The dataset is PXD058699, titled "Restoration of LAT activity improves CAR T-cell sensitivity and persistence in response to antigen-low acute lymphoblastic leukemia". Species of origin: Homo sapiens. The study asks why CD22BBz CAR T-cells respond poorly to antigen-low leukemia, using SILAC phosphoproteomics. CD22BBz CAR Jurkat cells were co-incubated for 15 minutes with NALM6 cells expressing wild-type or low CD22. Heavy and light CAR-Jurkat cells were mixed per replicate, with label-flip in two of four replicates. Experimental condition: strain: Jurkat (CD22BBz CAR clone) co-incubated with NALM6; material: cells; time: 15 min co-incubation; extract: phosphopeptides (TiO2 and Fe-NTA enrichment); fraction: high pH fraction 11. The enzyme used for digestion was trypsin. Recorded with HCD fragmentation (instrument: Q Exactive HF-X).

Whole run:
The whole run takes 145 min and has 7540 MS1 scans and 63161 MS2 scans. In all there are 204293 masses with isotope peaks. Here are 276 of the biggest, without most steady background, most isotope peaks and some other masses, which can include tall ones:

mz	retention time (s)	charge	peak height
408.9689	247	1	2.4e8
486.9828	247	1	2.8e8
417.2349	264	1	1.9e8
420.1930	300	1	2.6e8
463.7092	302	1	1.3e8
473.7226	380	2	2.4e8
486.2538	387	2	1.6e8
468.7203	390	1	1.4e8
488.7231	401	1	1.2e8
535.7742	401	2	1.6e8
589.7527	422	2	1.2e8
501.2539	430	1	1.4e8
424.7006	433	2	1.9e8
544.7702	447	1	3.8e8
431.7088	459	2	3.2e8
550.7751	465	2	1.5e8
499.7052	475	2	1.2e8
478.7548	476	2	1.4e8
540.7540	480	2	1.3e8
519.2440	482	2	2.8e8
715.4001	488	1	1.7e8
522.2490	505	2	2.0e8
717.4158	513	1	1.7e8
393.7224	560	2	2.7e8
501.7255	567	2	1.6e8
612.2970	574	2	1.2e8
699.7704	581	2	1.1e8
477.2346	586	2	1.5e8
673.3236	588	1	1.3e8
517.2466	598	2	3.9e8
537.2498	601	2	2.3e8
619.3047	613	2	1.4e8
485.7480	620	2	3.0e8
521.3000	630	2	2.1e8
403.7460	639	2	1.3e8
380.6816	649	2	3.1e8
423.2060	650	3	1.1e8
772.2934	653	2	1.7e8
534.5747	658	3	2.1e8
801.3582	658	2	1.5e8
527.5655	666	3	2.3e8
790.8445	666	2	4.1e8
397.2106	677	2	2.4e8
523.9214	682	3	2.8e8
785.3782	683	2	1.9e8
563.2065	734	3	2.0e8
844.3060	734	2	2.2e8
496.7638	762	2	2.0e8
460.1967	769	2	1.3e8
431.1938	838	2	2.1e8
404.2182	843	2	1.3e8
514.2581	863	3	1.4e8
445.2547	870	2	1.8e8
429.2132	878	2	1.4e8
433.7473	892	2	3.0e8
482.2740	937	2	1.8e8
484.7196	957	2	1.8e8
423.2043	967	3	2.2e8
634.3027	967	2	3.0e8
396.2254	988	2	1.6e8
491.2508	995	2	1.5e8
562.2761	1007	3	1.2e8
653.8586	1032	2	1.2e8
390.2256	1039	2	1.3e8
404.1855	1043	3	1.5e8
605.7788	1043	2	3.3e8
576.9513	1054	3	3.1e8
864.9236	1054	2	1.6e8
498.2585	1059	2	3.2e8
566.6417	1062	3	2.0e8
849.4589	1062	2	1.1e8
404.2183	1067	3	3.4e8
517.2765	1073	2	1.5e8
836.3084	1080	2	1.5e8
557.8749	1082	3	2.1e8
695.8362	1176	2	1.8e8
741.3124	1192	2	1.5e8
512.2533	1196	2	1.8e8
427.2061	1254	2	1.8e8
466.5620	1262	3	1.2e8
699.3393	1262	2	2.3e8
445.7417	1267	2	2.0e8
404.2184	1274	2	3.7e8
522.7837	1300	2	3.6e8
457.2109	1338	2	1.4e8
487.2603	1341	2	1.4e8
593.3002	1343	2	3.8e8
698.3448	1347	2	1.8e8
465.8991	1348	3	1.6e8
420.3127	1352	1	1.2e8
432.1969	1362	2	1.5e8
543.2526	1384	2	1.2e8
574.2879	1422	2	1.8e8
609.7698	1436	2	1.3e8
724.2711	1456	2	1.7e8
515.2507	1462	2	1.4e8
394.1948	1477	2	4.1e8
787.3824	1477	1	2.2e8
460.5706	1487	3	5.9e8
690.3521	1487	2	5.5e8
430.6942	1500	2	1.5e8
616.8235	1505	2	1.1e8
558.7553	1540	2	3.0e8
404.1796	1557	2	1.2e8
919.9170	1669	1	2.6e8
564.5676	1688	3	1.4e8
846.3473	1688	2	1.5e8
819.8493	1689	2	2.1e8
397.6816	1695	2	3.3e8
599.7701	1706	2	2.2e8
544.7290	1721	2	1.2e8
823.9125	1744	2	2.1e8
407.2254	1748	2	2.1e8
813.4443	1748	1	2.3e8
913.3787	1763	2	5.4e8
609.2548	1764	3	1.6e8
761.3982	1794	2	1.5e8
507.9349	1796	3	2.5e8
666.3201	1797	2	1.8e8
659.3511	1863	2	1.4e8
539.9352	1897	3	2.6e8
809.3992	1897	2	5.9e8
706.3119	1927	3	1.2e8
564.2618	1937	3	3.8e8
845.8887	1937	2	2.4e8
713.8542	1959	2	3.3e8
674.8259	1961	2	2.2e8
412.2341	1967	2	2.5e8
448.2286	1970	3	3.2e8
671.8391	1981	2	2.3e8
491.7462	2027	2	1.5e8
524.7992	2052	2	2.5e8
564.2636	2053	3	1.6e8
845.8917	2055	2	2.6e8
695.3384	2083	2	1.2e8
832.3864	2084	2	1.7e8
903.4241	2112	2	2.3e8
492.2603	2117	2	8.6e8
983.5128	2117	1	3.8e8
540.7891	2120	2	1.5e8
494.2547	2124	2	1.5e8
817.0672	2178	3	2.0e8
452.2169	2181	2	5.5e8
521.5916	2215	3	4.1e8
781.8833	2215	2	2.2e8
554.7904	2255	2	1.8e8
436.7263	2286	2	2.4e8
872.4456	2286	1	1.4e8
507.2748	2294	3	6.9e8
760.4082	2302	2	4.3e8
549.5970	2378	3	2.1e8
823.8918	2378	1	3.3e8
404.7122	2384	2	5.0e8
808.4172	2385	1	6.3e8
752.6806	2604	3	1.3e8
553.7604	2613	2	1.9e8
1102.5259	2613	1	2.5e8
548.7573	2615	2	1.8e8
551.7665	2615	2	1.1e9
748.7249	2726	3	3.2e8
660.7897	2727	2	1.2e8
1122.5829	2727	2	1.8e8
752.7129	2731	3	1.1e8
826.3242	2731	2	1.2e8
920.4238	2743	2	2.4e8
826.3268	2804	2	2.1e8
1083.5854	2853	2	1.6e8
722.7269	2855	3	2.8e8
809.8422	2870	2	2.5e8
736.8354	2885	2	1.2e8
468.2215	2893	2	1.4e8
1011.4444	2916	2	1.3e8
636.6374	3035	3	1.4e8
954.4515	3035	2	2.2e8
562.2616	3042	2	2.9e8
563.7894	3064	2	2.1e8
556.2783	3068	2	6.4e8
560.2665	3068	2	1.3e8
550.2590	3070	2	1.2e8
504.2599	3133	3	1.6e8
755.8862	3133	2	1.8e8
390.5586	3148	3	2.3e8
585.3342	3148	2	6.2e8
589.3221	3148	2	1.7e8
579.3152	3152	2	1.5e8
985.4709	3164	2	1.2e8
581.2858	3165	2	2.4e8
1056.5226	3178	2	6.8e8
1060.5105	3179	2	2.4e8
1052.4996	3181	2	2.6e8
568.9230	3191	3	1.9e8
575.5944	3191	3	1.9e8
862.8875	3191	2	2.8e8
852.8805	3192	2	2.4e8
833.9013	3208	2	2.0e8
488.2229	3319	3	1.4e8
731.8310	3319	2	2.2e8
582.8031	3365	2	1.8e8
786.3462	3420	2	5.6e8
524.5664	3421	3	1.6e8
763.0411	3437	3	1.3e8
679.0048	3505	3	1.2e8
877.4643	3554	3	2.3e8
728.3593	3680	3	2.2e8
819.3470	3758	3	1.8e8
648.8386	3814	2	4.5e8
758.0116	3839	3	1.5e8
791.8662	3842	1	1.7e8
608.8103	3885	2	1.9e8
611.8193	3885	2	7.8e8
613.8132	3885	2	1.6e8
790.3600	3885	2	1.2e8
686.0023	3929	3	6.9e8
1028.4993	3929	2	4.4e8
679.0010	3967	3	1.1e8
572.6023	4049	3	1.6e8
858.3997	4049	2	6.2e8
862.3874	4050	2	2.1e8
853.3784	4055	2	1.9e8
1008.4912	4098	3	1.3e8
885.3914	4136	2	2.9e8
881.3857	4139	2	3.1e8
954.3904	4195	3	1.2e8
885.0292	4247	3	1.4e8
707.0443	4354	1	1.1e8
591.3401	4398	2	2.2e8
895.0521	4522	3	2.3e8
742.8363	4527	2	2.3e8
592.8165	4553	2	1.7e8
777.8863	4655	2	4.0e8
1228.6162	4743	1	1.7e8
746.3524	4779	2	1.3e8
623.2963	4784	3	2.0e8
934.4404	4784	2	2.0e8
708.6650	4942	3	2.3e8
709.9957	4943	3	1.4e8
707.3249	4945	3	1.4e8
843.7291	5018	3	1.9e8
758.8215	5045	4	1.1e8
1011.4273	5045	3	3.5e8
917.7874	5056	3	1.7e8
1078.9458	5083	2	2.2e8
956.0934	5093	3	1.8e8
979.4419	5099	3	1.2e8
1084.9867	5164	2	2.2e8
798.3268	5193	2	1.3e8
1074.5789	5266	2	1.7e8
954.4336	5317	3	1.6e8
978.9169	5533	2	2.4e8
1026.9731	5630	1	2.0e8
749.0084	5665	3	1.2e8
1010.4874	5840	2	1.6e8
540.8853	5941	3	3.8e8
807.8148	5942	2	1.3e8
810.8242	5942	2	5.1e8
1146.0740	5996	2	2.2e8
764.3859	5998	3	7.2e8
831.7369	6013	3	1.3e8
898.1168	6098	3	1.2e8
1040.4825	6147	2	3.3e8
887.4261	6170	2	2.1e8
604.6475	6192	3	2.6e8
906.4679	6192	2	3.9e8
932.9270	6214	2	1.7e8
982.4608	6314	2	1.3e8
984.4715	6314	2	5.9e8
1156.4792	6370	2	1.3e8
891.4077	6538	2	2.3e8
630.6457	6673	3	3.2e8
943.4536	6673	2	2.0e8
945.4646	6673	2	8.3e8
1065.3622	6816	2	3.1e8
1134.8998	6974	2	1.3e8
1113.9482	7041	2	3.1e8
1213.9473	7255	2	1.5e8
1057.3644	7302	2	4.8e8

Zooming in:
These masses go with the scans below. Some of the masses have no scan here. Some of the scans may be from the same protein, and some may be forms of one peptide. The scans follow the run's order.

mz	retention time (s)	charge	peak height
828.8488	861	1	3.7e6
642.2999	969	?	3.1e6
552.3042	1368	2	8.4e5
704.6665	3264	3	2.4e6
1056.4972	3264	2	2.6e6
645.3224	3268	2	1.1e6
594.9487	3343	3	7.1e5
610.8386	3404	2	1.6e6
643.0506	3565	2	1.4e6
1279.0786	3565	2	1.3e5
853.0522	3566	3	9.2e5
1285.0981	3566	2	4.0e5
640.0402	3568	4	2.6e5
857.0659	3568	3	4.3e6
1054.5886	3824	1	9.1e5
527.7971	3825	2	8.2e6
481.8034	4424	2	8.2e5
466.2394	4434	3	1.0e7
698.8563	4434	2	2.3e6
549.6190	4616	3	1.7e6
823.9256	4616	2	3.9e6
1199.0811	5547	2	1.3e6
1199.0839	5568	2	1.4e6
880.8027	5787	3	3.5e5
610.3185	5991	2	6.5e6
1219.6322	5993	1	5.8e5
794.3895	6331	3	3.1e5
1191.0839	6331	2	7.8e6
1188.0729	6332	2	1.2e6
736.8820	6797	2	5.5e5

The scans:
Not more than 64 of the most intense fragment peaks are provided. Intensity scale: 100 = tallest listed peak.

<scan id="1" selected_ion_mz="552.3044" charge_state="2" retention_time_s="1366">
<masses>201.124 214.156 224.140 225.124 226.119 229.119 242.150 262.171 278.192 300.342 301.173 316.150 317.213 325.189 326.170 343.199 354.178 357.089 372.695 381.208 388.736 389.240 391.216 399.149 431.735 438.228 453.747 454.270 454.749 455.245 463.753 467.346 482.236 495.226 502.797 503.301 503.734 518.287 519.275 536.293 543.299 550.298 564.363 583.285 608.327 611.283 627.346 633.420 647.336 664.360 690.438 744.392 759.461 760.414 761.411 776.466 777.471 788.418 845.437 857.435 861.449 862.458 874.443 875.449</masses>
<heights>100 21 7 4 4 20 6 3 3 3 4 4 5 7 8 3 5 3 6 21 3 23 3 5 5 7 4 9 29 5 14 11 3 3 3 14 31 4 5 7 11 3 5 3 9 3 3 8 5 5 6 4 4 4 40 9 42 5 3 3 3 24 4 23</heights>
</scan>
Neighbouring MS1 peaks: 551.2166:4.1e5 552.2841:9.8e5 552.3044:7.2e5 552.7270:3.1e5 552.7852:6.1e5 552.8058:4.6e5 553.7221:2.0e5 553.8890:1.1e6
Peak annotations:
ion	m/z
y6+	761.411
y7+	862.458
y6++	381.208
a2+	214.156
precursor-H2O++	543.299
b3-NH3+	326.170
b2-H2O+	224.140
b3-H2O+	325.189
y4+	536.293
b2+	242.150
y6-NH3++	372.695
int PQQ	354.178
y7++	431.735
y5+	664.360
y5-NH3+	647.336
y4-NH3+	519.275
b2-NH3+	225.124
y6-NH3+	744.392
y4-H2O+	518.287
int PQQQ	482.236
int PQQQE	611.283
y7-NH3+	845.437
y3-NH3+	391.216
y2-H2O+	262.171
b5-H2O+	550.298
b3+	343.199
Peptide call: QITPQQQEK(+4.03)
Probability: 99%
Source protein: DNA-dependent protein kinase catalytic subunit (PRKDC, P78527)

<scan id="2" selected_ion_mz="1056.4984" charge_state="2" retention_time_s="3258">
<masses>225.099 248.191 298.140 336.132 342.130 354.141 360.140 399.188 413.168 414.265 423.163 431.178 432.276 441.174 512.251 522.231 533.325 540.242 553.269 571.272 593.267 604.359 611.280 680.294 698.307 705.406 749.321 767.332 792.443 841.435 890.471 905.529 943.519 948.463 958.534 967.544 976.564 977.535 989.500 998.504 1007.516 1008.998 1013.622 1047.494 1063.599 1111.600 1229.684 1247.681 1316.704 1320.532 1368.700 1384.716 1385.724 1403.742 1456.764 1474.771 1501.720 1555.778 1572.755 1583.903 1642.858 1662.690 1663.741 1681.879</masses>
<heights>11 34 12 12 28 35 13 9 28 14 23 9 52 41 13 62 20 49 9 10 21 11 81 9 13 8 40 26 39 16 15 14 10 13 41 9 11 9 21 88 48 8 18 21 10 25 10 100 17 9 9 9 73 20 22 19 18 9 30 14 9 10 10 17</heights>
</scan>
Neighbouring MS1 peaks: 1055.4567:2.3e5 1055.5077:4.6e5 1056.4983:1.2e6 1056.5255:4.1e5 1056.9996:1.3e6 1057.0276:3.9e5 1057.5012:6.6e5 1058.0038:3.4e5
Peak annotations:
ion	m/z
y13+	1247.681
b6+	611.280
b5-H2O+	522.231
y4+	432.276
b5+	540.242
precursor-H3PO4++	1007.516
b4+	441.174
y8+	792.443
b3+	354.141
y2+	248.191
y16+	1572.755
b8-H3PO4+	767.332
b4-H2O+	423.163
precursor-H2O++	1047.494
b6-H2O+	593.267
y5+	533.325
y15-H3PO4+	1403.742
y16-H3PO4+	1474.771
y15+	1501.720
y14-H3PO4+	1316.704
y4-H2O+	414.265
y9+	905.529
y19++	948.463
b7+	698.307
a5+	512.251
b3-H2O+	336.132
y10+	976.564
int HS	225.099
y6+	604.359
y11+	1063.599
b17-H2O+	1662.690
y7+	705.406
Peptide call: TDHSVASS(+79.97)PSSAISTATPSPK(+4.03)
Probability: 98%
Source protein: Histone demethylase UTY (UTY, O14607)

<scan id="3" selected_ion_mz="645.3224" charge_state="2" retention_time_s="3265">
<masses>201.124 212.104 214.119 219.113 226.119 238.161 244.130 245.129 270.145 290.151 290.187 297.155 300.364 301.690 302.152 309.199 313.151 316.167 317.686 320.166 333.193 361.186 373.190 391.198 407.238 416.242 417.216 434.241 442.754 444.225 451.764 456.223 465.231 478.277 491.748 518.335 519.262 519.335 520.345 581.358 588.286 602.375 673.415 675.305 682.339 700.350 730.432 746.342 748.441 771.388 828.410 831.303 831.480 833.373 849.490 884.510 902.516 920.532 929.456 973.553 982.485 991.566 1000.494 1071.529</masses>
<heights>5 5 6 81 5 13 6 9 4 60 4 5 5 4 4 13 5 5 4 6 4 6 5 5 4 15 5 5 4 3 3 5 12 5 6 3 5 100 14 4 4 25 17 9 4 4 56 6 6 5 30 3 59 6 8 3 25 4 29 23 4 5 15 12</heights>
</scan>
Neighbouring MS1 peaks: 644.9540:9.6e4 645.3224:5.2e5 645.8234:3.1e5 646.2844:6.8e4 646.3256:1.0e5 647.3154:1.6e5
Peak annotations:
ion	m/z
y5+	519.335
b2+	219.113
b3+	290.151
y9-H3PO4+	831.480
y8-H3PO4+	730.432
y8+	828.410
y9+	929.456
y6-H3PO4+	602.375
y10-H3PO4+	902.516
y11-H3PO4+	973.553
y7-H3PO4+	673.415
y10+	1000.494
y9-H3PO4++	416.242
y3+	309.199
y2+	238.161
y11+	1071.529
y9++	465.231
b4+	361.186
int AAA	214.119
int AAT	244.130
y10-H2O++	491.748
int AAT-H2O	226.119
y7+	771.388
b6+	519.262
y9-H2O++	456.223
y6-H2O+	682.339
y10-H2O+	982.485
a4+	333.193
y6-H3PO4++	301.690
y6+	700.350
b5-H2O+	444.225
y10-H3PO4++	451.764
Peptide call: FAAATGAT(+79.97)PIAGR(+6.02)
Probability: 99%
Source protein: Small ribosomal subunit protein uS2B (RPSA2, A0A8I5KQE6) (or a close relative)

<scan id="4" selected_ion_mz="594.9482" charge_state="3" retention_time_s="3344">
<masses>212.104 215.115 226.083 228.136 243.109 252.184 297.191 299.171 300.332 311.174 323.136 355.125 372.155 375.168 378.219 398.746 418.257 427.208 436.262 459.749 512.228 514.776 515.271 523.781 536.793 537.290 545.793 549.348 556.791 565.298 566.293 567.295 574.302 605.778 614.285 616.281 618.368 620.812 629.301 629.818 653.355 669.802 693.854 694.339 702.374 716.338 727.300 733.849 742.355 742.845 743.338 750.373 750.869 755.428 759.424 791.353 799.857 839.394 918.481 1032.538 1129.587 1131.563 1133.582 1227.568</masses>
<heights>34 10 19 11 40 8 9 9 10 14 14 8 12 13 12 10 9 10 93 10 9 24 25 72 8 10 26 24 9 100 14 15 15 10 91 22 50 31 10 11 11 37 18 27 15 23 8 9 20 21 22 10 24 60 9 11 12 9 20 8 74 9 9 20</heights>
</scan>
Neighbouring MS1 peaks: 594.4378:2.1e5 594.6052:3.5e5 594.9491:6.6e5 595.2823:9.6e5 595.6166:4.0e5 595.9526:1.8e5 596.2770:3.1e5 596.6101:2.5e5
Peak annotations:
ion	m/z
y10-H3PO4++	565.298
y4+	436.262
y10++	614.285
y10-H3PO4+	1129.587
y7-H3PO4+	755.428
y6-H3PO4+	618.368
int NGA	243.109
y11-H2O++	669.802
int PN	212.104
y5+	549.348
y14-H3PO4++	750.869
y6+	716.338
y13++	742.845
y10+	1227.568
y8-H3PO4+	918.481
y13-H3PO4++	693.854
int PNY	375.168
y14++	799.857
y7-H3PO4++	378.219
int NGAE	372.155
y14-NH3++	791.353
y11-H3PO4++	629.818
int LN	228.136
y7++	427.208
y10-NH3++	605.778
y8-H3PO4++	459.749
y4-H2O+	418.257
b3+	299.171
int PNYH	512.228
y9-H3PO4+	1032.538
Peptide call: ALNGAEPNYHS(+79.97)LPSAR(+6.02)
Probability: 99%
Source protein: Ragulator complex protein LAMTOR1 (LAMTOR1, Q6IAA8)

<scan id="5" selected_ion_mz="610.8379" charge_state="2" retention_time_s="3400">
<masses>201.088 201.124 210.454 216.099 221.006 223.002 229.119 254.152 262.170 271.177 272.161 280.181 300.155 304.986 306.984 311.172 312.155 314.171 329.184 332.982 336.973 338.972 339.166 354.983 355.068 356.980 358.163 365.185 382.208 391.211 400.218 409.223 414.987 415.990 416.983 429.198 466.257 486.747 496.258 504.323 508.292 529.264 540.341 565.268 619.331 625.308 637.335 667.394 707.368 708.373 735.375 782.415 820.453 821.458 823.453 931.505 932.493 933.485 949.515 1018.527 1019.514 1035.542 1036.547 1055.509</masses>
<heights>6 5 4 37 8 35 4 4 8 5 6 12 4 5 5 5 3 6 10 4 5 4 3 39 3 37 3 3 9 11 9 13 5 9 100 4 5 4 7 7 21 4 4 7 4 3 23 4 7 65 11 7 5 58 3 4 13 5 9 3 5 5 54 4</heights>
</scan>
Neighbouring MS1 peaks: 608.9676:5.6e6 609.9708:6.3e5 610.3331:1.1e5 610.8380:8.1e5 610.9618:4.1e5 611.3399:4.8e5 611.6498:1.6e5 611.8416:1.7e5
Peak annotations:
ion	m/z
y6+	708.373
y7+	821.458
y9+	1036.547
int SQ	216.099
y5+	637.335
y4+	508.292
y3+	409.223
y8-NH3+	932.493
y2+	280.181
y3-H2O+	391.211
int LSQ	329.184
y8+	949.515
b4-H2O+	382.208
b4+	400.218
y2-H2O+	262.170
b3+	272.161
int LAE	314.171
int AE	201.088
int LSQ-H2O	311.172
y8-H2O++	466.257
int LS	201.124
y9-NH3+	1019.514
b3-H2O+	254.152
int AEVE	429.198
int EV	229.119
y8-H2O+	931.505
int AEV	300.155
y5-H2O+	619.331
int EVE	358.163
Peptide call: ALSQLAEVEEK(+4.03)
Probability: 99%
Source protein: Sorting nexin-2 (SNX2, O60749) (or a close relative)

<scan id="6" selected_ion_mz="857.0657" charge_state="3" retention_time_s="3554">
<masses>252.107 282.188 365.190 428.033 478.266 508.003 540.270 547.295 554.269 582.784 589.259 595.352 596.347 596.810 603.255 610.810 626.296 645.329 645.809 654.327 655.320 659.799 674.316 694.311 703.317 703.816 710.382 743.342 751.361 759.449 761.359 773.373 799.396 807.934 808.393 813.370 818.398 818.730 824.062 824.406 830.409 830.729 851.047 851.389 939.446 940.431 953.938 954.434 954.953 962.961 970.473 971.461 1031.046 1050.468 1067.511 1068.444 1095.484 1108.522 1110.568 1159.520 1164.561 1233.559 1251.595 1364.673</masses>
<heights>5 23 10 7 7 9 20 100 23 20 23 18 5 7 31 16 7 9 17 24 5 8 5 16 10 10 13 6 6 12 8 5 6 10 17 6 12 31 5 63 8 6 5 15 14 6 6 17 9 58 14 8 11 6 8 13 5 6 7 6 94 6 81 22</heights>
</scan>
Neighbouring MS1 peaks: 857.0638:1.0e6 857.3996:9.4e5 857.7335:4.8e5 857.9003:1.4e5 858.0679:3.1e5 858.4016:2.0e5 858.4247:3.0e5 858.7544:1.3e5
Peak annotations:
ion	m/z
b5-H3PO4+	547.295
y10+	1164.561
y11+	1251.595
precursor-H3PO4+++	824.406
y17++	962.961
b10++	603.255
b12-H3PO4++	654.327
y2+	282.188
b10-H3PO4++	554.269
y12+	1364.673
y10++	582.784
y5+	595.352
y17-NH3++	954.434
y14++	808.393
b12-H2O++	694.311
b11-H3PO4++	610.810
precursor-NH3+++	851.389
y8+	939.446
b9-H3PO4+	970.473
y6+	710.382
b9+	1068.444
b12++ isotope	703.816
b3+	365.190
b12++	703.317
b11++	659.799
y9+	1067.511
y11++	626.296
b4+	478.266
y9-NH3+	1050.468
y13++	751.361
y14-H2O++	799.396
precursor-H2O+++	851.047
int NH	252.107
Peptide call: SR(+6.02)DLS(+79.97)PPDNHLSPQNDDALETR(+6.02)
Probability: 98%
Source protein: E3 ubiquitin-protein ligase TRIM37 (TRIM37, O94972)

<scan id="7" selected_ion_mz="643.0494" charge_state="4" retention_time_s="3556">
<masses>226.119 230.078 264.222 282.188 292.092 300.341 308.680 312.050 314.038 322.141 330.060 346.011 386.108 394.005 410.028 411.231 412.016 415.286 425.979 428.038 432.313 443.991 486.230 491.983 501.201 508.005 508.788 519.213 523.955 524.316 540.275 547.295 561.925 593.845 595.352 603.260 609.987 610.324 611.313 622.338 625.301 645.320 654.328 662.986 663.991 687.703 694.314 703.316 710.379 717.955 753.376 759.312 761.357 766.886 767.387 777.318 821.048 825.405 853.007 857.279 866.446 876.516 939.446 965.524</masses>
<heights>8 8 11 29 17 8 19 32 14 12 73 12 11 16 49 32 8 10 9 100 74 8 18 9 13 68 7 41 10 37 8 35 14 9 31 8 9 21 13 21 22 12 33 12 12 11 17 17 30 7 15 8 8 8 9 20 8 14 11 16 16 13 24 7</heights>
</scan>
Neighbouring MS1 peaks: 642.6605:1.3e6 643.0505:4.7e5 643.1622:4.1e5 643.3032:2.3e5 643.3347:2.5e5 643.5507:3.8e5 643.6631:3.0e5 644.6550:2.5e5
Same neutral mass as scan 6, in a different charge state and at about the same time. Shared peaks include that scan's b10++, b12++, y2+, y5+, y6+ and y8+.
Peak annotations:
ion	m/z
y4+	524.316
b5-H3PO4+	547.295
b12-H3PO4++	654.328
y3+	411.231
y5+	595.352
y6+	710.379
y2+	282.188
y8+	939.446
b12++	703.316
b12-H2O++	694.314
y7+	825.405
b14-H3PO4++ isotope	767.387
b14-H3PO4++	766.886
b10++	603.260
Peptide call: SR(+6.02)DLS(+79.97)PPDNHLSPQNDDALETR(+6.02)
Probability: 70%
Lower-ranked matches: S(+79.97)R(+6.02)DLSPPDNHLSPQNDDALETR(+6.02) (20%)
Source protein: E3 ubiquitin-protein ligase TRIM37 (TRIM37, O94972)

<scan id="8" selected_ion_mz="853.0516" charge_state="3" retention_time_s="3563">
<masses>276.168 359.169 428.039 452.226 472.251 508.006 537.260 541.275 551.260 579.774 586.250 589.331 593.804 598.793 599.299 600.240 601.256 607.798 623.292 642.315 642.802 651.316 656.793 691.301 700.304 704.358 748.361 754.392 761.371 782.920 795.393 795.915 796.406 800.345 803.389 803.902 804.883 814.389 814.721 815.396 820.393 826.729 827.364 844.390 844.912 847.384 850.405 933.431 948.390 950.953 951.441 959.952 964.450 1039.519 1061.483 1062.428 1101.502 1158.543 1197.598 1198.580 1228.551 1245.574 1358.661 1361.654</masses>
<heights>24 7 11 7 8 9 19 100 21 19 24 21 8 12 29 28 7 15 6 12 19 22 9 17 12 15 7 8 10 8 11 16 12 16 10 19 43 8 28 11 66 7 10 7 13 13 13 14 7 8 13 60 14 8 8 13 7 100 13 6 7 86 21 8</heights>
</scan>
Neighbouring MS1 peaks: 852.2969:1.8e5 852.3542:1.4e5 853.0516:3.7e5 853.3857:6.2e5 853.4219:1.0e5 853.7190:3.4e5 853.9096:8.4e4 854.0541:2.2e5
Peak annotations:
ion	m/z
b5-H3PO4+	541.275
y10+	1158.543
y11+	1245.574
precursor-H3PO4+++	820.393
y17++	959.952
y2+	276.168
b12-H3PO4++	651.316
y5+	589.331
b10-H3PO4++	551.260
y12+	1358.661
y10++	579.774
b12-H2O++	691.301
b11-H3PO4++	607.798
y6+	704.358
y8+	933.431
b9-H3PO4+	964.450
b8-H3PO4+	850.405
precursor-NH3+++	847.384
b9+	1062.428
y17-NH3++	951.441
b12++	700.304
b11++	656.793
y9+	1061.483
y17-H2O++	950.953
b4+	472.251
b3+	359.169
y13++	748.361
b10-H3PO4+	1101.502
int NHLS	452.226
b8+	948.390
y11-NH3+	1228.551
y11++	623.292
Peptide call: SRDLS(+79.97)PPDNHLSPQNDDALETR
Probability: 99%
Source protein: E3 ubiquitin-protein ligase TRIM37 (TRIM37, O94972)

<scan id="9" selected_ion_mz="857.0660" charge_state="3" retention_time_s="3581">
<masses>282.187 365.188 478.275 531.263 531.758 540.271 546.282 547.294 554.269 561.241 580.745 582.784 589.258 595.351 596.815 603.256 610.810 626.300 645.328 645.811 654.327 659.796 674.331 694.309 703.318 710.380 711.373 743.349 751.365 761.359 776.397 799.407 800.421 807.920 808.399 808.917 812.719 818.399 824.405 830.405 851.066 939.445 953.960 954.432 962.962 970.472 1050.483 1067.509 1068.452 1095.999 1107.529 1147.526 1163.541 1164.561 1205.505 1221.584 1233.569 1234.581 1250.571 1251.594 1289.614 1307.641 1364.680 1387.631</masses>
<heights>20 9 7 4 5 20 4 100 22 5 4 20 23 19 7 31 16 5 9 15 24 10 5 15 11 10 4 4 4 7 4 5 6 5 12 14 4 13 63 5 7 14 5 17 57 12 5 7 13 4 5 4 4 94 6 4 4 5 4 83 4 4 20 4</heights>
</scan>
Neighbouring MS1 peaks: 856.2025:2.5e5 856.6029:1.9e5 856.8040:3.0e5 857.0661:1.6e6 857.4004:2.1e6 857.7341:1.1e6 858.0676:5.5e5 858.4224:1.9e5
Same precursor as scan 6 and at about the same time. Shared peaks include scan 6's y10+, y10++, y11+, y11++, y12+, y13++, y14++ and y17++.
Peak annotations:
ion	m/z
b5-H3PO4+	547.294
y10+	1164.561
y11+	1251.594
precursor-H3PO4+++	824.405
y17++	962.962
b10++	603.256
b12-H3PO4++	654.327
b10-H3PO4++	554.269
y2+	282.187
y10++	582.784
y12+	1364.680
y5+	595.351
b11-H3PO4++	610.810
b12-H2O++	694.309
y8+	939.445
b9+	1068.452
b9-H3PO4+	970.472
y14++	808.399
b12++	703.318
b11++	659.796
y6+	710.380
b3+	365.188
b4+	478.275
y9+	1067.509
precursor-H2O+++	851.066
b10+	1205.505
y11++	626.300
int PPDNH	561.241
y12-NH3++	674.331
y9-NH3+	1050.483
y17-H2O++	953.960
b10-H3PO4+	1107.529
b12-H3PO4+	1307.641
y10-NH3+	1147.526
y13++	751.365
Peptide call: SR(+6.02)DLS(+79.97)PPDNHLSPQNDDALETR(+6.02)
Probability: 99%
Source protein: E3 ubiquitin-protein ligase TRIM37 (TRIM37, O94972)

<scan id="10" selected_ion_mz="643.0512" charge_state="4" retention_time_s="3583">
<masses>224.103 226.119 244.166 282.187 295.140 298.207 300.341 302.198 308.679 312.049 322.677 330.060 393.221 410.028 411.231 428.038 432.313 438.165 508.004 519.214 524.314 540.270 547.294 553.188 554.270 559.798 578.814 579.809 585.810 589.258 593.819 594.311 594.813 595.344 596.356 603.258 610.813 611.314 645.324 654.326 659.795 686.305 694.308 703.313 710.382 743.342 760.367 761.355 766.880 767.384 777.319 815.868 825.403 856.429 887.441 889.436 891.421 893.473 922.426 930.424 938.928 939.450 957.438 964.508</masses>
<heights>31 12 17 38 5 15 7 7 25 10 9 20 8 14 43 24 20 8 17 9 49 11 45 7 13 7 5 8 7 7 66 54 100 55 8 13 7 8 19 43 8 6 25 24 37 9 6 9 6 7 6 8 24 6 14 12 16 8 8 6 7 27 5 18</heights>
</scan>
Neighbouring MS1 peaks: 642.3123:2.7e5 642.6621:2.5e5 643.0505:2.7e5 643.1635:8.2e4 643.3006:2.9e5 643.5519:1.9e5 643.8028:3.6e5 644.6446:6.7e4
The same neutral mass as scan 6, in a different charge state and at about the same time. Recurring here: that scan's b10++, b11++, b12++, y2+, y5+, y6+ and y8+.
Peak annotations:
ion	m/z
y5+	595.344
y4+	524.314
b5-H3PO4+	547.294
b12-H3PO4++	654.326
y3+	411.231
y2+	282.187
y6+	710.382
y8+	939.450
b12-H2O++	694.308
b12++	703.313
y7+	825.403
b10-H3PO4++	554.270
b10++	603.258
int PQ	226.119
b6-H3PO4++	322.677
b11-H3PO4++ isotope	611.314
b14++	815.868
y8-NH3+	922.426
y3-H2O+	393.221
b11++	659.795
b14-H3PO4++ isotope	767.384
b11-H3PO4++	610.813
b17-H3PO4++	938.928
b8-H3PO4+	856.429
b14-H3PO4++	766.880
Peptide call: SR(+6.02)DLS(+79.97)PPDNHLSPQNDDALETR(+6.02)
Probability: 80%
Lower-ranked matches: S(+79.97)R(+6.02)DLSPPDNHLSPQNDDALETR(+6.02) (15%)
Source protein: E3 ubiquitin-protein ligase TRIM37 (TRIM37, O94972)

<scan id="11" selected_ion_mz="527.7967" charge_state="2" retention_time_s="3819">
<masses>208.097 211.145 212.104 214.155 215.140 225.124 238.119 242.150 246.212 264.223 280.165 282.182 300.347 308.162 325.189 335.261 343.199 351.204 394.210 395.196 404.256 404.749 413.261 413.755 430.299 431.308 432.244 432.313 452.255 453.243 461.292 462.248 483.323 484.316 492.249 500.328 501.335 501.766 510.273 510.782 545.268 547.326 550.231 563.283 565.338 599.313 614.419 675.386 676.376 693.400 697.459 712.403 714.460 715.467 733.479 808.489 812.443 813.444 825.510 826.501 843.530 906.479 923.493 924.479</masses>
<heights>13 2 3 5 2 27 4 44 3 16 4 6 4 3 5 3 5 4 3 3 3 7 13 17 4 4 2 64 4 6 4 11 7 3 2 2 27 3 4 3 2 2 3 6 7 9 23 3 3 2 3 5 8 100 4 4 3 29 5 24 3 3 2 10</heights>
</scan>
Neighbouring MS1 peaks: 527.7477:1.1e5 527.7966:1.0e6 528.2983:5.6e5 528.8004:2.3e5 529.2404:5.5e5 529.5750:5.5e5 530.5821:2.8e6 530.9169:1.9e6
Peak annotations:
ion	m/z
y7-H3PO4+	715.467
y4+	432.313
b2+	242.150
y7+	813.444
y5-H3PO4+	501.335
b2-NH3+	225.124
y6-H3PO4+	614.419
y2+	264.223
y8-H2O++	462.248
y8-NH3+	924.479
y5+	599.313
int PAL	282.182
b3+	343.199
y6+	712.403
b3-H2O+	325.189
a2+	214.155
y3+	335.261
y8-H3PO4+	843.530
y2-H2O+	246.212
b7-H3PO4+	693.400
int TL	215.140
y8-H2O+	923.493
Peptide call: LQTLS(+79.97)PALK(+4.03)
Probability: 99%
Source protein: Origin recognition complex subunit 1 (ORC1, Q13415)

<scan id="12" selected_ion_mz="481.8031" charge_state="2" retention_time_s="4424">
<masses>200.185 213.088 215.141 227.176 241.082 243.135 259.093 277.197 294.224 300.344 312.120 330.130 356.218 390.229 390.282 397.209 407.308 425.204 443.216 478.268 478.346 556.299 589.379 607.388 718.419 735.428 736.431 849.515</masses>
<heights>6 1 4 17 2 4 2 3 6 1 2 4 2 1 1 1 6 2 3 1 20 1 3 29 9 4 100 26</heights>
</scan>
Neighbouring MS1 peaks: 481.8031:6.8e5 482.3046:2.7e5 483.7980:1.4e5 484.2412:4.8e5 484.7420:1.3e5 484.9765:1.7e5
Peak annotations:
ion	m/z
y6+	736.431
y5+	607.388
y7+	849.515
y4+	478.346
b2+	227.176
y6-H2O+	718.419
y2+	294.224
y3+	407.308
int LE	243.135
int LE-CO	215.141
int EEA	330.130
y2-NH3+	277.197
int LEEA	443.216
y5-H2O+	589.379
int EE-H2O	241.082
int EEA-H2O	312.120
int EE	259.093
b3+	356.218
y3-NH3+	390.282
b5+	556.299
Peptide call: LLEEALLR(+6.02)
Probability: 95%
Source protein: DNA-dependent protein kinase catalytic subunit (PRKDC, P78527) (or a close relative)

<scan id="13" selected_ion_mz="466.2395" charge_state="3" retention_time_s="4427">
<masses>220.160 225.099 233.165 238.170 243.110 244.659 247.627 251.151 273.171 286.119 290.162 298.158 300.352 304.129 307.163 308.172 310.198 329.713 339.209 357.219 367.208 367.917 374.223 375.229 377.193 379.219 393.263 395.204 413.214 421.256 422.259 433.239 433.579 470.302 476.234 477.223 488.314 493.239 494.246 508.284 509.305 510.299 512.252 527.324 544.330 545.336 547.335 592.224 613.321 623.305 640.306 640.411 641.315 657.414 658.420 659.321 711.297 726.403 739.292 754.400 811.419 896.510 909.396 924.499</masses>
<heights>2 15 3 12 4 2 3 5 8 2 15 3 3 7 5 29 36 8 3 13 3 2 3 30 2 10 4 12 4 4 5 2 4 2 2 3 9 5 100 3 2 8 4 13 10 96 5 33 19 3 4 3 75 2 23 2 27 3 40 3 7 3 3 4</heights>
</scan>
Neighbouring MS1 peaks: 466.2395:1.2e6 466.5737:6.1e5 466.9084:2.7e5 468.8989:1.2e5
Peak annotations:
ion	m/z
b4-H3PO4+	494.246
y5+	545.336
b5-H3PO4+	641.315
b5+	739.292
b2+	310.198
b4+	592.224
y3+	375.229
int GLH	308.172
a5+	711.297
y6+	658.420
int HS	225.099
y5-H2O+	527.324
y3-H2O+	357.219
int GLHS	395.204
y2+	238.170
b3-H3PO4+	379.219
y4+	488.314
y6++	329.713
y5++	273.171
b7-H3PO4+	811.419
int LH	251.151
int LGLH	421.256
precursor-H3PO4+++	433.579
b8-H3PO4+	924.499
b6-H3PO4+	754.400
y6-H2O+	640.411
b4-H3PO4++	247.627
b7+	909.396
y2-H2O+	220.160
y4-H2O+	470.302
y4++	244.659
Peptide call: R(+6.02)FS(+79.97)DFLGLHSK(+4.03)
Probability: 99%
Source protein: Sorting nexin-2 (SNX2, O60749)

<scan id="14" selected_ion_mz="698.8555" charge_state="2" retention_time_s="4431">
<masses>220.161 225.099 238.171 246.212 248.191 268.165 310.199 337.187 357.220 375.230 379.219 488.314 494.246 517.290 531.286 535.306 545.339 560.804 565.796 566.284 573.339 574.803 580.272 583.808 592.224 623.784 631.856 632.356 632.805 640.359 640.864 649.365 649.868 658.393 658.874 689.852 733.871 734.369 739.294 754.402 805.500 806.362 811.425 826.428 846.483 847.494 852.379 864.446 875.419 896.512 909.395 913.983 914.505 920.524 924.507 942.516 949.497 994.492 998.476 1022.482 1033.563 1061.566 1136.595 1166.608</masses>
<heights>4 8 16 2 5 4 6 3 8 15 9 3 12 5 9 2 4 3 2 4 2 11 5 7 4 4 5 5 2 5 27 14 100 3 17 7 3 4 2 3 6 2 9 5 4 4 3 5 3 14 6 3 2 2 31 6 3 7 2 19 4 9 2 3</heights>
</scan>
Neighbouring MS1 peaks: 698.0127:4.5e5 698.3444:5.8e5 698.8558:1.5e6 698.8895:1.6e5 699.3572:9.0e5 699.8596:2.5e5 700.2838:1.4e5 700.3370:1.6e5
Same neutral mass as scan 13, at another charge and at about the same time. Shared peaks include that scan's b2+, b4+, b5+, b7+, y2+, y3+, y4+ and y5+.
Peak annotations:
ion	m/z
precursor-H3PO4++	649.868
b8-H3PO4+	924.507
b8+	1022.482
y2+	238.171
y3+	375.230
b4-H3PO4+	494.246
b10-H3PO4++	574.803
b7-H3PO4+	811.425
b9-H3PO4++	531.286
b9-H3PO4+	1061.566
b3-H3PO4+	379.219
int HS	225.099
y3-H2O+	357.220
a8+	994.492
precursor-H2O++	689.852
y7+	805.500
b7+	909.395
b2+	310.199
b9++	580.272
y5+	545.339
b10++	623.784
b4+	592.224
y2-H2O+	220.161
b6-H3PO4+	754.402
b6+	852.379
y4+	488.314
b5+	739.294
y8+	920.524
y10-H3PO4+	1136.595
Peptide call: R(+6.02)FS(+79.97)DFLGLHSK(+4.03)
Probability: 99%
Source protein: Sorting nexin-2 (SNX2, O60749)

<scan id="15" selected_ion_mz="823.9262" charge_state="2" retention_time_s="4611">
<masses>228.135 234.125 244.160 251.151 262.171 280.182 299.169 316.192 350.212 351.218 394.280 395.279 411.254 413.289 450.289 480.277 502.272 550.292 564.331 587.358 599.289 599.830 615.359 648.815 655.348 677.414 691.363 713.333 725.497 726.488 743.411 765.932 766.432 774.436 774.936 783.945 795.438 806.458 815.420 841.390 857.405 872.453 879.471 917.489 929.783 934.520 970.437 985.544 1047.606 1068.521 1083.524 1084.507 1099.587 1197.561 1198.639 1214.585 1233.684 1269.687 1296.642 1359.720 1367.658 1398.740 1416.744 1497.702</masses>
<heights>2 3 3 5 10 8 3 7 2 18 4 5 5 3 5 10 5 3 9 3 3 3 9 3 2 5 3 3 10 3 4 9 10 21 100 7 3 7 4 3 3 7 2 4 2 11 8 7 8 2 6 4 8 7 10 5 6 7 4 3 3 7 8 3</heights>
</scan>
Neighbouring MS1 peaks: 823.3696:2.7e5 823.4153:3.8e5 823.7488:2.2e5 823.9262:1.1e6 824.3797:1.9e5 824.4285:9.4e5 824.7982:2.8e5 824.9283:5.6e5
Peak annotations:
ion	m/z
precursor-H3PO4++	774.936
y3+	351.218
y8+	934.520
y2-H2O+	262.171
b11-H3PO4+	1198.639
y5+	564.331
b6-H3PO4+	615.359
y2+	280.182
b8+	970.437
y9+	1047.606
b10-H3PO4+	1099.587
y13-H3PO4+	1416.744
b4-H3PO4+	316.192
b10+	1197.561
y7+	806.458
b12-H3PO4+	1269.687
b9-H3PO4+	985.544
b13-H3PO4+	1398.740
b8-H3PO4+	872.453
y10+	1233.684
b9+	1083.524
y4+	450.289
b5-H3PO4+	502.272
y6+	677.414
b11+	1296.642
y8-NH3+	917.489
b7-H3PO4+	743.411
precursor-NH3++	815.420
b10-H3PO4++	550.292
b7+	841.390
b11-H3PO4++	599.830
b10++	599.289
b6+	713.333
y12-H3PO4+	1359.720
b12+	1367.658
y13-NH3+	1497.702
b11++	648.815
int IN	228.135
Peptide call: K(+4.03)GGS(+79.97)WIQEINVAEK(+4.03)
Probability: 99%
Source protein: DNA-dependent protein kinase catalytic subunit (PRKDC, P78527)

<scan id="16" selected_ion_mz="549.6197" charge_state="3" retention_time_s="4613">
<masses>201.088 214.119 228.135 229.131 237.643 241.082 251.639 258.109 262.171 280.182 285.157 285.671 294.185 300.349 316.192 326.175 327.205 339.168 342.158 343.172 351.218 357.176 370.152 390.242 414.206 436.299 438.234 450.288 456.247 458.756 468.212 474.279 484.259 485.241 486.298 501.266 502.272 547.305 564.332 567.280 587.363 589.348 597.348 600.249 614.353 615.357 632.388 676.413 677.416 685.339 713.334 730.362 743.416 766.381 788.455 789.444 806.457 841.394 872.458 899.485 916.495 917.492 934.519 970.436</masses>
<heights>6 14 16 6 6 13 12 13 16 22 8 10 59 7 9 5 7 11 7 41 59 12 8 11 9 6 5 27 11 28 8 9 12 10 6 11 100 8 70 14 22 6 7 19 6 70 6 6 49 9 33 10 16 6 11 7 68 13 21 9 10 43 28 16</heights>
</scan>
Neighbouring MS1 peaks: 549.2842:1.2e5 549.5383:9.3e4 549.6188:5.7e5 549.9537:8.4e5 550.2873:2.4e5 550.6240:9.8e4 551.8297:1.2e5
Same neutral mass as scan 15, at another charge and at about the same time. Shared peaks include scan 15's b8+, y2+, y3+, y4+, y5+, y6+, y7+ and y8+.
Peak annotations:
ion	m/z
b5-H3PO4+	502.272
b6-H3PO4+	615.357
y5+	564.332
y7+	806.457
y3+	351.218
y6+	677.416
y8-NH3+	917.492
b6+	713.334
y8-H2O++	458.756
y8+	934.519
y4+	450.288
y2+	280.182
b8-H3PO4+	872.458
b5+	600.249
y2-H2O+	262.171
b8+	970.436
b7-H3PO4+	743.416
int IN	228.135
int NV	214.119
b7+	841.394
int QE	258.109
b5-H3PO4++	251.639
int EIN	357.176
int EIN-H2O	339.168
y7-H2O+	788.455
int EINV	456.247
int QEIN	485.241
a6+	685.339
b4-H3PO4+	316.192
y5-NH3+	547.305
int NVA	285.157
int INV	327.205
int AE	201.088
Peptide call: K(+4.03)GGS(+79.97)WIQEINVAEK(+4.03)
Probability: 99%
Source protein: DNA-dependent protein kinase catalytic subunit (PRKDC, P78527)

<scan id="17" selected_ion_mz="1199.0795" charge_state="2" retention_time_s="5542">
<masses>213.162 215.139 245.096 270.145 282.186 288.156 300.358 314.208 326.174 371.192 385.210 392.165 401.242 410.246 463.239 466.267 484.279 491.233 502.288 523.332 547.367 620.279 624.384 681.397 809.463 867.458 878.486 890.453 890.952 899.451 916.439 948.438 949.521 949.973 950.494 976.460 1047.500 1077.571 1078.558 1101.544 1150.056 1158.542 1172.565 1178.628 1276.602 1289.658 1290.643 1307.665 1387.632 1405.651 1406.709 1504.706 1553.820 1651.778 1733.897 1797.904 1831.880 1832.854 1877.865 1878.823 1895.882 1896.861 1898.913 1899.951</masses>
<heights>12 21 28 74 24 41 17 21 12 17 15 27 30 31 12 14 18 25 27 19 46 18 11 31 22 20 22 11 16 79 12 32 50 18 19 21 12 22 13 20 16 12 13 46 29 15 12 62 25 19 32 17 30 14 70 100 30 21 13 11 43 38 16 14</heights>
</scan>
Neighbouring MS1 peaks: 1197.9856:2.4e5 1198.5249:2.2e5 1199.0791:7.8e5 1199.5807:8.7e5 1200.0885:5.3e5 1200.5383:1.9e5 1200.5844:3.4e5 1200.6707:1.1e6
Peak annotations:
ion	m/z
y16-H3PO4+	1797.904
y16-H3PO4++	899.451
b3-H2O+	270.145
y12-H3PO4+	1307.665
y9-H3PO4+	949.521
y11-H3PO4+	1178.628
y16+	1895.882
b3+	288.156
y13-H3PO4+	1406.709
y16++	948.438
y3+	410.246
y6+	681.397
y14-H3PO4+	1553.820
b4+	401.242
y16-CH4SO+	1831.880
y11+	1276.602
int PM(+15.99)	245.096
b5+	502.288
int PM(+15.99)F	392.165
y12-H2O+	1387.632
int PM(+15.99)FV	491.233
y2+	282.186
y7+	809.463
y8-H3PO4+	878.486
y10-H3PO4+	1077.571
int LT	215.139
int TVL	314.208
y8+	976.460
y4+	523.332
y12+	1405.651
int PM(+15.99)FVE	620.279
b5-H2O+	484.279
y17-H3PO4++	949.973
y13+	1504.706
y17-H3PO4+	1898.913
y14+	1651.778
y16-H2O+	1877.865
y9+	1047.500
y16-CH4SO++	916.439
int VL	213.162
y10-NH3+	1158.542
y16-NH3+	1878.823
y5+	624.384
Peptide call: STVLTPM(+15.99)FVETQAS(+79.97)QGTLQTR(+6.02)
Probability: 99%
Source protein: DNA-dependent protein kinase catalytic subunit (PRKDC, P78527)

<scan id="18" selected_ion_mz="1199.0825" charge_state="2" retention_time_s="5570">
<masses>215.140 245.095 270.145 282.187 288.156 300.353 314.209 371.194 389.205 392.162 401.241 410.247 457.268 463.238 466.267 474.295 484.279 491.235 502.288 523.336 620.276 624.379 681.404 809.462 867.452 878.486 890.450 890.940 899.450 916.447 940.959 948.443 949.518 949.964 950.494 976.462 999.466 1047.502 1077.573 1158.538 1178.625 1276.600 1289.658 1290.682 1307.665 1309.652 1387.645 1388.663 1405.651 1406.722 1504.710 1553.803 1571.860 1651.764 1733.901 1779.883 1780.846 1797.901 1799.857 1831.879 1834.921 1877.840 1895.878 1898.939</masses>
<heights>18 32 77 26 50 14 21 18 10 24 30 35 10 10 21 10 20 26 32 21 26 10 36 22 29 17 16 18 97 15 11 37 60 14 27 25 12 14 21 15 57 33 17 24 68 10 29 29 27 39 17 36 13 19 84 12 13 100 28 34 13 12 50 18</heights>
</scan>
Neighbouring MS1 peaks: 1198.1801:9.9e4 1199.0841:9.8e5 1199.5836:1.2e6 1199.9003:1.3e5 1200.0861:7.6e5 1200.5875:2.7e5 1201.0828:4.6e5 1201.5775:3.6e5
Same precursor as scan 17 and at about the same time. The peaks in common include scan 17's y8+, y9+, y11+, y12+, y13+, y14+, y16+ and y16++.
Peak annotations:
ion	m/z
y16-H3PO4+	1797.901
y16-H3PO4++	899.450
b3-H2O+	270.145
y12-H3PO4+	1307.665
y9-H3PO4+	949.518
y11-H3PO4+	1178.625
y16+	1895.878
b3+	288.156
y13-H3PO4+	1406.722
y16++	948.443
y6+	681.404
y14-H3PO4+	1553.803
y3+	410.247
y16-CH4SO+	1831.879
y11+	1276.600
int PM(+15.99)	245.095
b5+	502.288
b4+	401.241
y12-H2O+	1387.645
y12+	1405.651
int PM(+15.99)FVE	620.276
y2+	282.187
int PM(+15.99)FV	491.235
y8+	976.462
y7+	809.462
int TVL	314.209
y10-H3PO4+	1077.573
y4+	523.336
b5-H2O+	484.279
y14+	1651.764
int LT	215.140
y17-H3PO4+	1898.939
y8-H3PO4+	878.486
y13+	1504.710
y10-NH3+	1158.538
y16-CH4SO++	916.447
y9+	1047.502
y17-H3PO4++	949.964
y16-H2O+	1877.840
a5+	474.295
y5+	624.379
Peptide call: STVLTPM(+15.99)FVETQAS(+79.97)QGTLQTR(+6.02)
Probability: 99%
Source protein: DNA-dependent protein kinase catalytic subunit (PRKDC, P78527)

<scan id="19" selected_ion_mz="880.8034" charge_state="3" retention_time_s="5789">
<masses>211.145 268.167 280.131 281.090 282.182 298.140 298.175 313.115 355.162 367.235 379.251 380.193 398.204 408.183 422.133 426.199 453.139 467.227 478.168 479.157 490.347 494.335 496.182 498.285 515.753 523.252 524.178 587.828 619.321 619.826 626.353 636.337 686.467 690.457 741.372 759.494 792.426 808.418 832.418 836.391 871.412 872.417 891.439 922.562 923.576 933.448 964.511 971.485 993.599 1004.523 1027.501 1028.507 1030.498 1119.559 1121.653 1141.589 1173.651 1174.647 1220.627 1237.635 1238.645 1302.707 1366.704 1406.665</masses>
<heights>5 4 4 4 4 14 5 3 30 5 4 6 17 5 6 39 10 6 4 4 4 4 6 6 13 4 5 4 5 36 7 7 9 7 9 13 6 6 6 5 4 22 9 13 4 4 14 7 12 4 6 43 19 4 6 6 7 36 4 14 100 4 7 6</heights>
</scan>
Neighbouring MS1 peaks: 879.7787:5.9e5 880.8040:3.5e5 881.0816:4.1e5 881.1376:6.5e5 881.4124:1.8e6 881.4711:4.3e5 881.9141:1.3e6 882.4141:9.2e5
Peak annotations:
ion	m/z
y8+	922.562
y7+	759.494
y9+	993.599
b8+	891.439
b13+	1406.665
y10+	1121.653
b9+	1004.523
y3+	379.251
b10+	1119.559
Peptide call: K(+4.03)EEENASVIDSAELQAYPALVVEK(+4.03)
Probability: 90%
Source protein: DNA-dependent protein kinase catalytic subunit (PRKDC, P78527)

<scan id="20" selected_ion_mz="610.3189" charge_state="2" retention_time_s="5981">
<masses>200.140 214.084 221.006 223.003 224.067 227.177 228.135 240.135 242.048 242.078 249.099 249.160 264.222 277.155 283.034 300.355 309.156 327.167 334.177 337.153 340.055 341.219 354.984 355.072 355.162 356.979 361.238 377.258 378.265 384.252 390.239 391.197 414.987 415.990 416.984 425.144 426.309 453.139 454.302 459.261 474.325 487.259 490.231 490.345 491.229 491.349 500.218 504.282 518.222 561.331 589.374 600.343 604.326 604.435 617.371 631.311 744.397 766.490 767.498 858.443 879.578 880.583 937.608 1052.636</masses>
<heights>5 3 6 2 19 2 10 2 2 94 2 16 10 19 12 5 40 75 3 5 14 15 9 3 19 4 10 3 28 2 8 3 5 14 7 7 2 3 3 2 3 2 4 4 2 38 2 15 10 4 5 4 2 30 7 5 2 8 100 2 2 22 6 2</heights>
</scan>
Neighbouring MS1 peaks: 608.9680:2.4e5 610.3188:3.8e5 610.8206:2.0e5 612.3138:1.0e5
Peak annotations:
ion	m/z
y6+	767.498
b3-H3PO4+	242.078
y4+	491.349
y5+	604.435
y3+	378.265
y7+	880.583
b4-H3PO4+	355.162
int IY	277.155
int IY-CO	249.160
int YIIN	504.282
int IIN	341.219
b3+	340.055
b2+	283.034
b5-H3PO4+	518.222
y3-NH3+	361.238
int IN	228.135
y2+	264.222
int IYI	390.239
a4+	425.144
y8+	937.608
b6-H3PO4+	631.311
int IN-CO	200.140
precursor-H3PO4++	561.331
y4-NH3+	474.325
b4+	453.139
int IINL	454.302
int GIY	334.177
int II	227.177
y6++	384.252
y9+	1052.636
b8-H3PO4+	858.443
b7-H3PO4+	744.397
Peptide call: S(+79.97)DGIYIINLK(+4.03)
Probability: 99%
Source protein: Small ribosomal subunit protein uS2B (RPSA2, A0A8I5KQE6) (or a close relative)

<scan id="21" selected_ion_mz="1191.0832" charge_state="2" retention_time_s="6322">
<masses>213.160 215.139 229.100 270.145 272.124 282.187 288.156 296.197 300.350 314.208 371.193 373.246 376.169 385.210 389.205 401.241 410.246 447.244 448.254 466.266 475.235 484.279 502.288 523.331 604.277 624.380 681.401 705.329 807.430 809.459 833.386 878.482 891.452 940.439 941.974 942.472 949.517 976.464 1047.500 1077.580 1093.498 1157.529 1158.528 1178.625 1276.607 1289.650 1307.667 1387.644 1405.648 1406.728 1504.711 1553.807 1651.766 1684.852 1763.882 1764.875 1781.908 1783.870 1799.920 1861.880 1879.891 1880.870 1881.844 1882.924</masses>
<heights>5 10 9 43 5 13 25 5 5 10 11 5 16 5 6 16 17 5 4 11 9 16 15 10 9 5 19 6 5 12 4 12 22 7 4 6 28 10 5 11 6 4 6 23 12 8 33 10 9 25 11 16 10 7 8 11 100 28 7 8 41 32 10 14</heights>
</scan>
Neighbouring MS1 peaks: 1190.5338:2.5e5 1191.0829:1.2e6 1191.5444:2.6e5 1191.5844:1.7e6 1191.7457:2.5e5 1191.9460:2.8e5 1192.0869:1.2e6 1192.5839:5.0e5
Relative to scan 17, this peptide measures about 15.99 Da lighter. Recurring here: scan 17's y6+, y7+, y8+, y9+, y11+, y12+, y13+ and y14+. Shifted by that mass, divided by the ion's charge: scan 17's y16+ to 1879.891, y16++ to 940.439.
Peak annotations:
ion	m/z
y16-H3PO4+	1781.908
b3-H2O+	270.145
y16+	1879.891
y12-H3PO4+	1307.667
y9-H3PO4+	949.517
b3+	288.156
y13-H3PO4+	1406.728
y11-H3PO4+	1178.625
y16-H3PO4++	891.452
y6+	681.401
y3+	410.246
int PMF	376.169
b5-H2O+	484.279
b4+	401.241
y14-H3PO4+	1553.807
b5+	502.288
y2+	282.187
y11+	1276.607
y8-H3PO4+	878.482
y7+	809.459
y10-H3PO4+	1077.580
y13+	1504.711
y8+	976.464
y12-H2O+	1387.644
y4+	523.331
int TVL	314.208
y14+	1651.766
int LT	215.139
y12+	1405.648
int PM	229.100
y16-H2O+	1861.880
y16++	940.439
y15-H3PO4+	1684.852
y10-NH3+	1158.528
int PMFVET	705.329
y17-H3PO4++ isotope	942.472
y9+	1047.500
int VL	213.160
y5+	624.380
int TVL-H2O	296.197
a4+	373.246
y17-H3PO4++	941.974
Peptide call: STVLTPMFVETQAS(+79.97)QGTLQTR(+6.02)
Probability: 99%
Source protein: DNA-dependent protein kinase catalytic subunit (PRKDC, P78527)

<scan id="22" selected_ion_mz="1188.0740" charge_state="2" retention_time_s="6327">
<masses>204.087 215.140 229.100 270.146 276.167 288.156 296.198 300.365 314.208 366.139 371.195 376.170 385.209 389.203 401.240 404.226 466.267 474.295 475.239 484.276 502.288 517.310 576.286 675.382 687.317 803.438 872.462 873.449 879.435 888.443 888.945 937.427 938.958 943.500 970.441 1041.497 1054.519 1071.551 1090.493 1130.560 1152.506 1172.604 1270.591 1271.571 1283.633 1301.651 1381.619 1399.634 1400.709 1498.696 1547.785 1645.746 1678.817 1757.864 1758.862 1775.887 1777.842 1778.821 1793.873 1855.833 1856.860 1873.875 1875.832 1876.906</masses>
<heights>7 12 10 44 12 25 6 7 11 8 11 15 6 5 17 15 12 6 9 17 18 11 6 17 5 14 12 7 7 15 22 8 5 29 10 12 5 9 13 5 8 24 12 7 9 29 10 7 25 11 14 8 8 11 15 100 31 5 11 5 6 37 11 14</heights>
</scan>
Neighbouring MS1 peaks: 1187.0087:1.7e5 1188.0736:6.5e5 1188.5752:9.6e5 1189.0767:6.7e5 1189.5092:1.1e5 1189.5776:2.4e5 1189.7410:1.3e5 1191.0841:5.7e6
Against scan 21, the neutral mass is about 6.02 Da lighter. The peaks in common include that scan's b3+, b4+ and b5+. Shifted by that mass: that scan's y2+ to 276.167, y3+ to 404.226, y4+ to 517.310, y6+ to 675.382, y7+ to 803.438.
Peak annotations:
ion	m/z
y16-H3PO4+	1775.887
b3-H2O+	270.146
y16+	1873.875
y9-H3PO4+	943.500
y12-H3PO4+	1301.651
b3+	288.156
y13-H3PO4+	1400.709
y11-H3PO4+	1172.604
y16-H3PO4++ isotope	888.945
b5+	502.288
y6+	675.382
b5-H2O+	484.276
b4+	401.240
y16-H3PO4++	888.443
int PMF	376.170
y3+	404.226
y17-H3PO4+	1876.906
y14-H3PO4+	1547.785
y7+	803.438
y8-H3PO4+	872.462
y2+	276.167
int LT	215.140
y11+	1270.591
y4+	517.310
y13+	1498.696
int TVL	314.208
int PM	229.100
y8+	970.441
y12-H2O+	1381.619
y10-H3PO4+	1071.551
int PMFV	475.239
y10-NH3+	1152.506
y14+	1645.746
y15-H3PO4+	1678.817
y16++	937.427
y12+	1399.634
int TVL-H2O	296.198
a5+	474.295
y17-H3PO4++	938.958
y16-H2O+	1855.833
Peptide call: STVLTPMFVETQAS(+79.97)QGTLQTR
Probability: 99%
Source protein: DNA-dependent protein kinase catalytic subunit (PRKDC, P78527)

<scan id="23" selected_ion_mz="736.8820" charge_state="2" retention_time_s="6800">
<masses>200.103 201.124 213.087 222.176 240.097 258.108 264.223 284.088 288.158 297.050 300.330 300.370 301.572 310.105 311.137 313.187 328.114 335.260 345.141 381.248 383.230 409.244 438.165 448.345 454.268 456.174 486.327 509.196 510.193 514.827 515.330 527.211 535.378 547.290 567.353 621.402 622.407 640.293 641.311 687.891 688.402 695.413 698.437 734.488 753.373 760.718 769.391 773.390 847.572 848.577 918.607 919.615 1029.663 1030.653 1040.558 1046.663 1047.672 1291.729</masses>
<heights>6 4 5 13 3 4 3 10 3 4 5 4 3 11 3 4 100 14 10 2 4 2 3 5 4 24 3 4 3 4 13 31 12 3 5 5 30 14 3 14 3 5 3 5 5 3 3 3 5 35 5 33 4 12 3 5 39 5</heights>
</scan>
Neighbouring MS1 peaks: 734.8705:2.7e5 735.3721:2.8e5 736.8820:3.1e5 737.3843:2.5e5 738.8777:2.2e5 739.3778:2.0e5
Peak annotations:
ion	m/z
b3-H3PO4+	328.114
y10+	1047.672
y8+	848.577
y9+	919.615
b5-H3PO4+	527.211
y6+	622.407
b4-H3PO4+	456.174
precursor-H3PO4++	687.891
b6-H3PO4+	640.293
y3+	335.260
y2+	222.176
y10-H2O++	515.330
y5+	535.378
y10-NH3+	1030.653
int QA	200.103
b7-H3PO4+	753.373
y4+	448.345
int LS	201.124
int EQ	258.108
b2+	297.050
int QAL	313.187
y10-H2O+	1029.663
int EQ-H2O	240.097
int LSS	288.158
Peptide call: T(+79.97)DEQALLSSILAK(+4.03)
Probability: 99%
Source protein: Ragulator complex protein LAMTOR1 (LAMTOR1, Q6IAA8)

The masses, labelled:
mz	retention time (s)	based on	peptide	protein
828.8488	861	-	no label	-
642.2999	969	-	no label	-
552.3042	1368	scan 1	QITPQQQEK(+4.03)	PRKDC
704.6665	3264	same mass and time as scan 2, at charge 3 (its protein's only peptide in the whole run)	TDHSVASS(+79.97)PSSAISTATPSPK(+4.03)	UTY (rests on one peptide)
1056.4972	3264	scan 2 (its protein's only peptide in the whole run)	TDHSVASS(+79.97)PSSAISTATPSPK(+4.03)	UTY (rests on one peptide)
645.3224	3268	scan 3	FAAATGAT(+79.97)PIAGR(+6.02)	RPSA2 (or a close relative)
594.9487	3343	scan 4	ALNGAEPNYHS(+79.97)LPSAR(+6.02)	LAMTOR1
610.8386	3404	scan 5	ALSQLAEVEEK(+4.03)	SNX2 (or a close relative)
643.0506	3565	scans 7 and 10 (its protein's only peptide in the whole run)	SR(+6.02)DLS(+79.97)PPDNHLSPQNDDALETR(+6.02) (site uncertain)	TRIM37 (rests on one peptide)
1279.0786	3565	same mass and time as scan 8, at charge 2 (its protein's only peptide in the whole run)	SRDLS(+79.97)PPDNHLSPQNDDALETR	TRIM37 (rests on one peptide)
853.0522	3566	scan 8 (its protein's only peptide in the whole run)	SRDLS(+79.97)PPDNHLSPQNDDALETR	TRIM37 (rests on one peptide)
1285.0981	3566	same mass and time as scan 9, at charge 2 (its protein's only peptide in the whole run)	SR(+6.02)DLS(+79.97)PPDNHLSPQNDDALETR(+6.02)	TRIM37 (rests on one peptide)
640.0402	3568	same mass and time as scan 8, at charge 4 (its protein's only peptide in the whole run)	SRDLS(+79.97)PPDNHLSPQNDDALETR	TRIM37 (rests on one peptide)
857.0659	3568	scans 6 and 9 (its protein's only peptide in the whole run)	SR(+6.02)DLS(+79.97)PPDNHLSPQNDDALETR(+6.02)	TRIM37 (rests on one peptide)
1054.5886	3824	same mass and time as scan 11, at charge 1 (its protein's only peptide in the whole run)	LQTLS(+79.97)PALK(+4.03)	ORC1 (rests on one peptide)
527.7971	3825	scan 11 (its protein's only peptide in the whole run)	LQTLS(+79.97)PALK(+4.03)	ORC1 (rests on one peptide)
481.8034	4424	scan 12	LLEEALLR(+6.02)	PRKDC (or a close relative)
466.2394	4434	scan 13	R(+6.02)FS(+79.97)DFLGLHSK(+4.03)	SNX2
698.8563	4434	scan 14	R(+6.02)FS(+79.97)DFLGLHSK(+4.03)	SNX2
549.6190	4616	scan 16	K(+4.03)GGS(+79.97)WIQEINVAEK(+4.03)	PRKDC
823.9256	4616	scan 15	K(+4.03)GGS(+79.97)WIQEINVAEK(+4.03)	PRKDC
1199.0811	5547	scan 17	STVLTPM(+15.99)FVETQAS(+79.97)QGTLQTR(+6.02)	PRKDC
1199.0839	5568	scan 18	STVLTPM(+15.99)FVETQAS(+79.97)QGTLQTR(+6.02)	PRKDC
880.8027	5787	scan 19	K(+4.03)EEENASVIDSAELQAYPALVVEK(+4.03)	PRKDC
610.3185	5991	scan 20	S(+79.97)DGIYIINLK(+4.03)	RPSA2 (or a close relative)
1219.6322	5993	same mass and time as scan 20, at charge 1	S(+79.97)DGIYIINLK(+4.03)	RPSA2 (or a close relative)
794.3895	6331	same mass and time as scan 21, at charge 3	STVLTPMFVETQAS(+79.97)QGTLQTR(+6.02)	PRKDC
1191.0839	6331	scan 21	STVLTPMFVETQAS(+79.97)QGTLQTR(+6.02)	PRKDC
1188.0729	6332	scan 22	STVLTPMFVETQAS(+79.97)QGTLQTR	PRKDC
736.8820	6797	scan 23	T(+79.97)DEQALLSSILAK(+4.03)	LAMTOR1

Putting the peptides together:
- Scans 1, 12, 15, 16, 17, 18, 19, 21 and 22: 5 peptides of DNA-dependent protein kinase catalytic subunit (PRKDC, P78527). These scans cover residues 1043-1051, 2599-2619, 2892-2899, 3426-3449 and 4023-4036 of its 4128 residues. 1 of the peptides could also come from a close relative.
- Scans 3 and 20: 2 peptides of Small ribosomal subunit protein uS2B (RPSA2, A0A8I5KQE6). These scans cover residues 43-52 and 90-102 of its 295 residues. Each could also come from a close relative.
- Scans 4 and 23: 2 peptides of Ragulator complex protein LAMTOR1 (LAMTOR1, Q6IAA8). These scans cover residues 32-60 of its 161 residues.
- Scans 5, 13 and 14: 2 peptides of Sorting nexin-2 (SNX2, O60749). These scans cover residues 183-193 and 363-373 of its 519 residues. 1 of the peptides could also come from a close relative.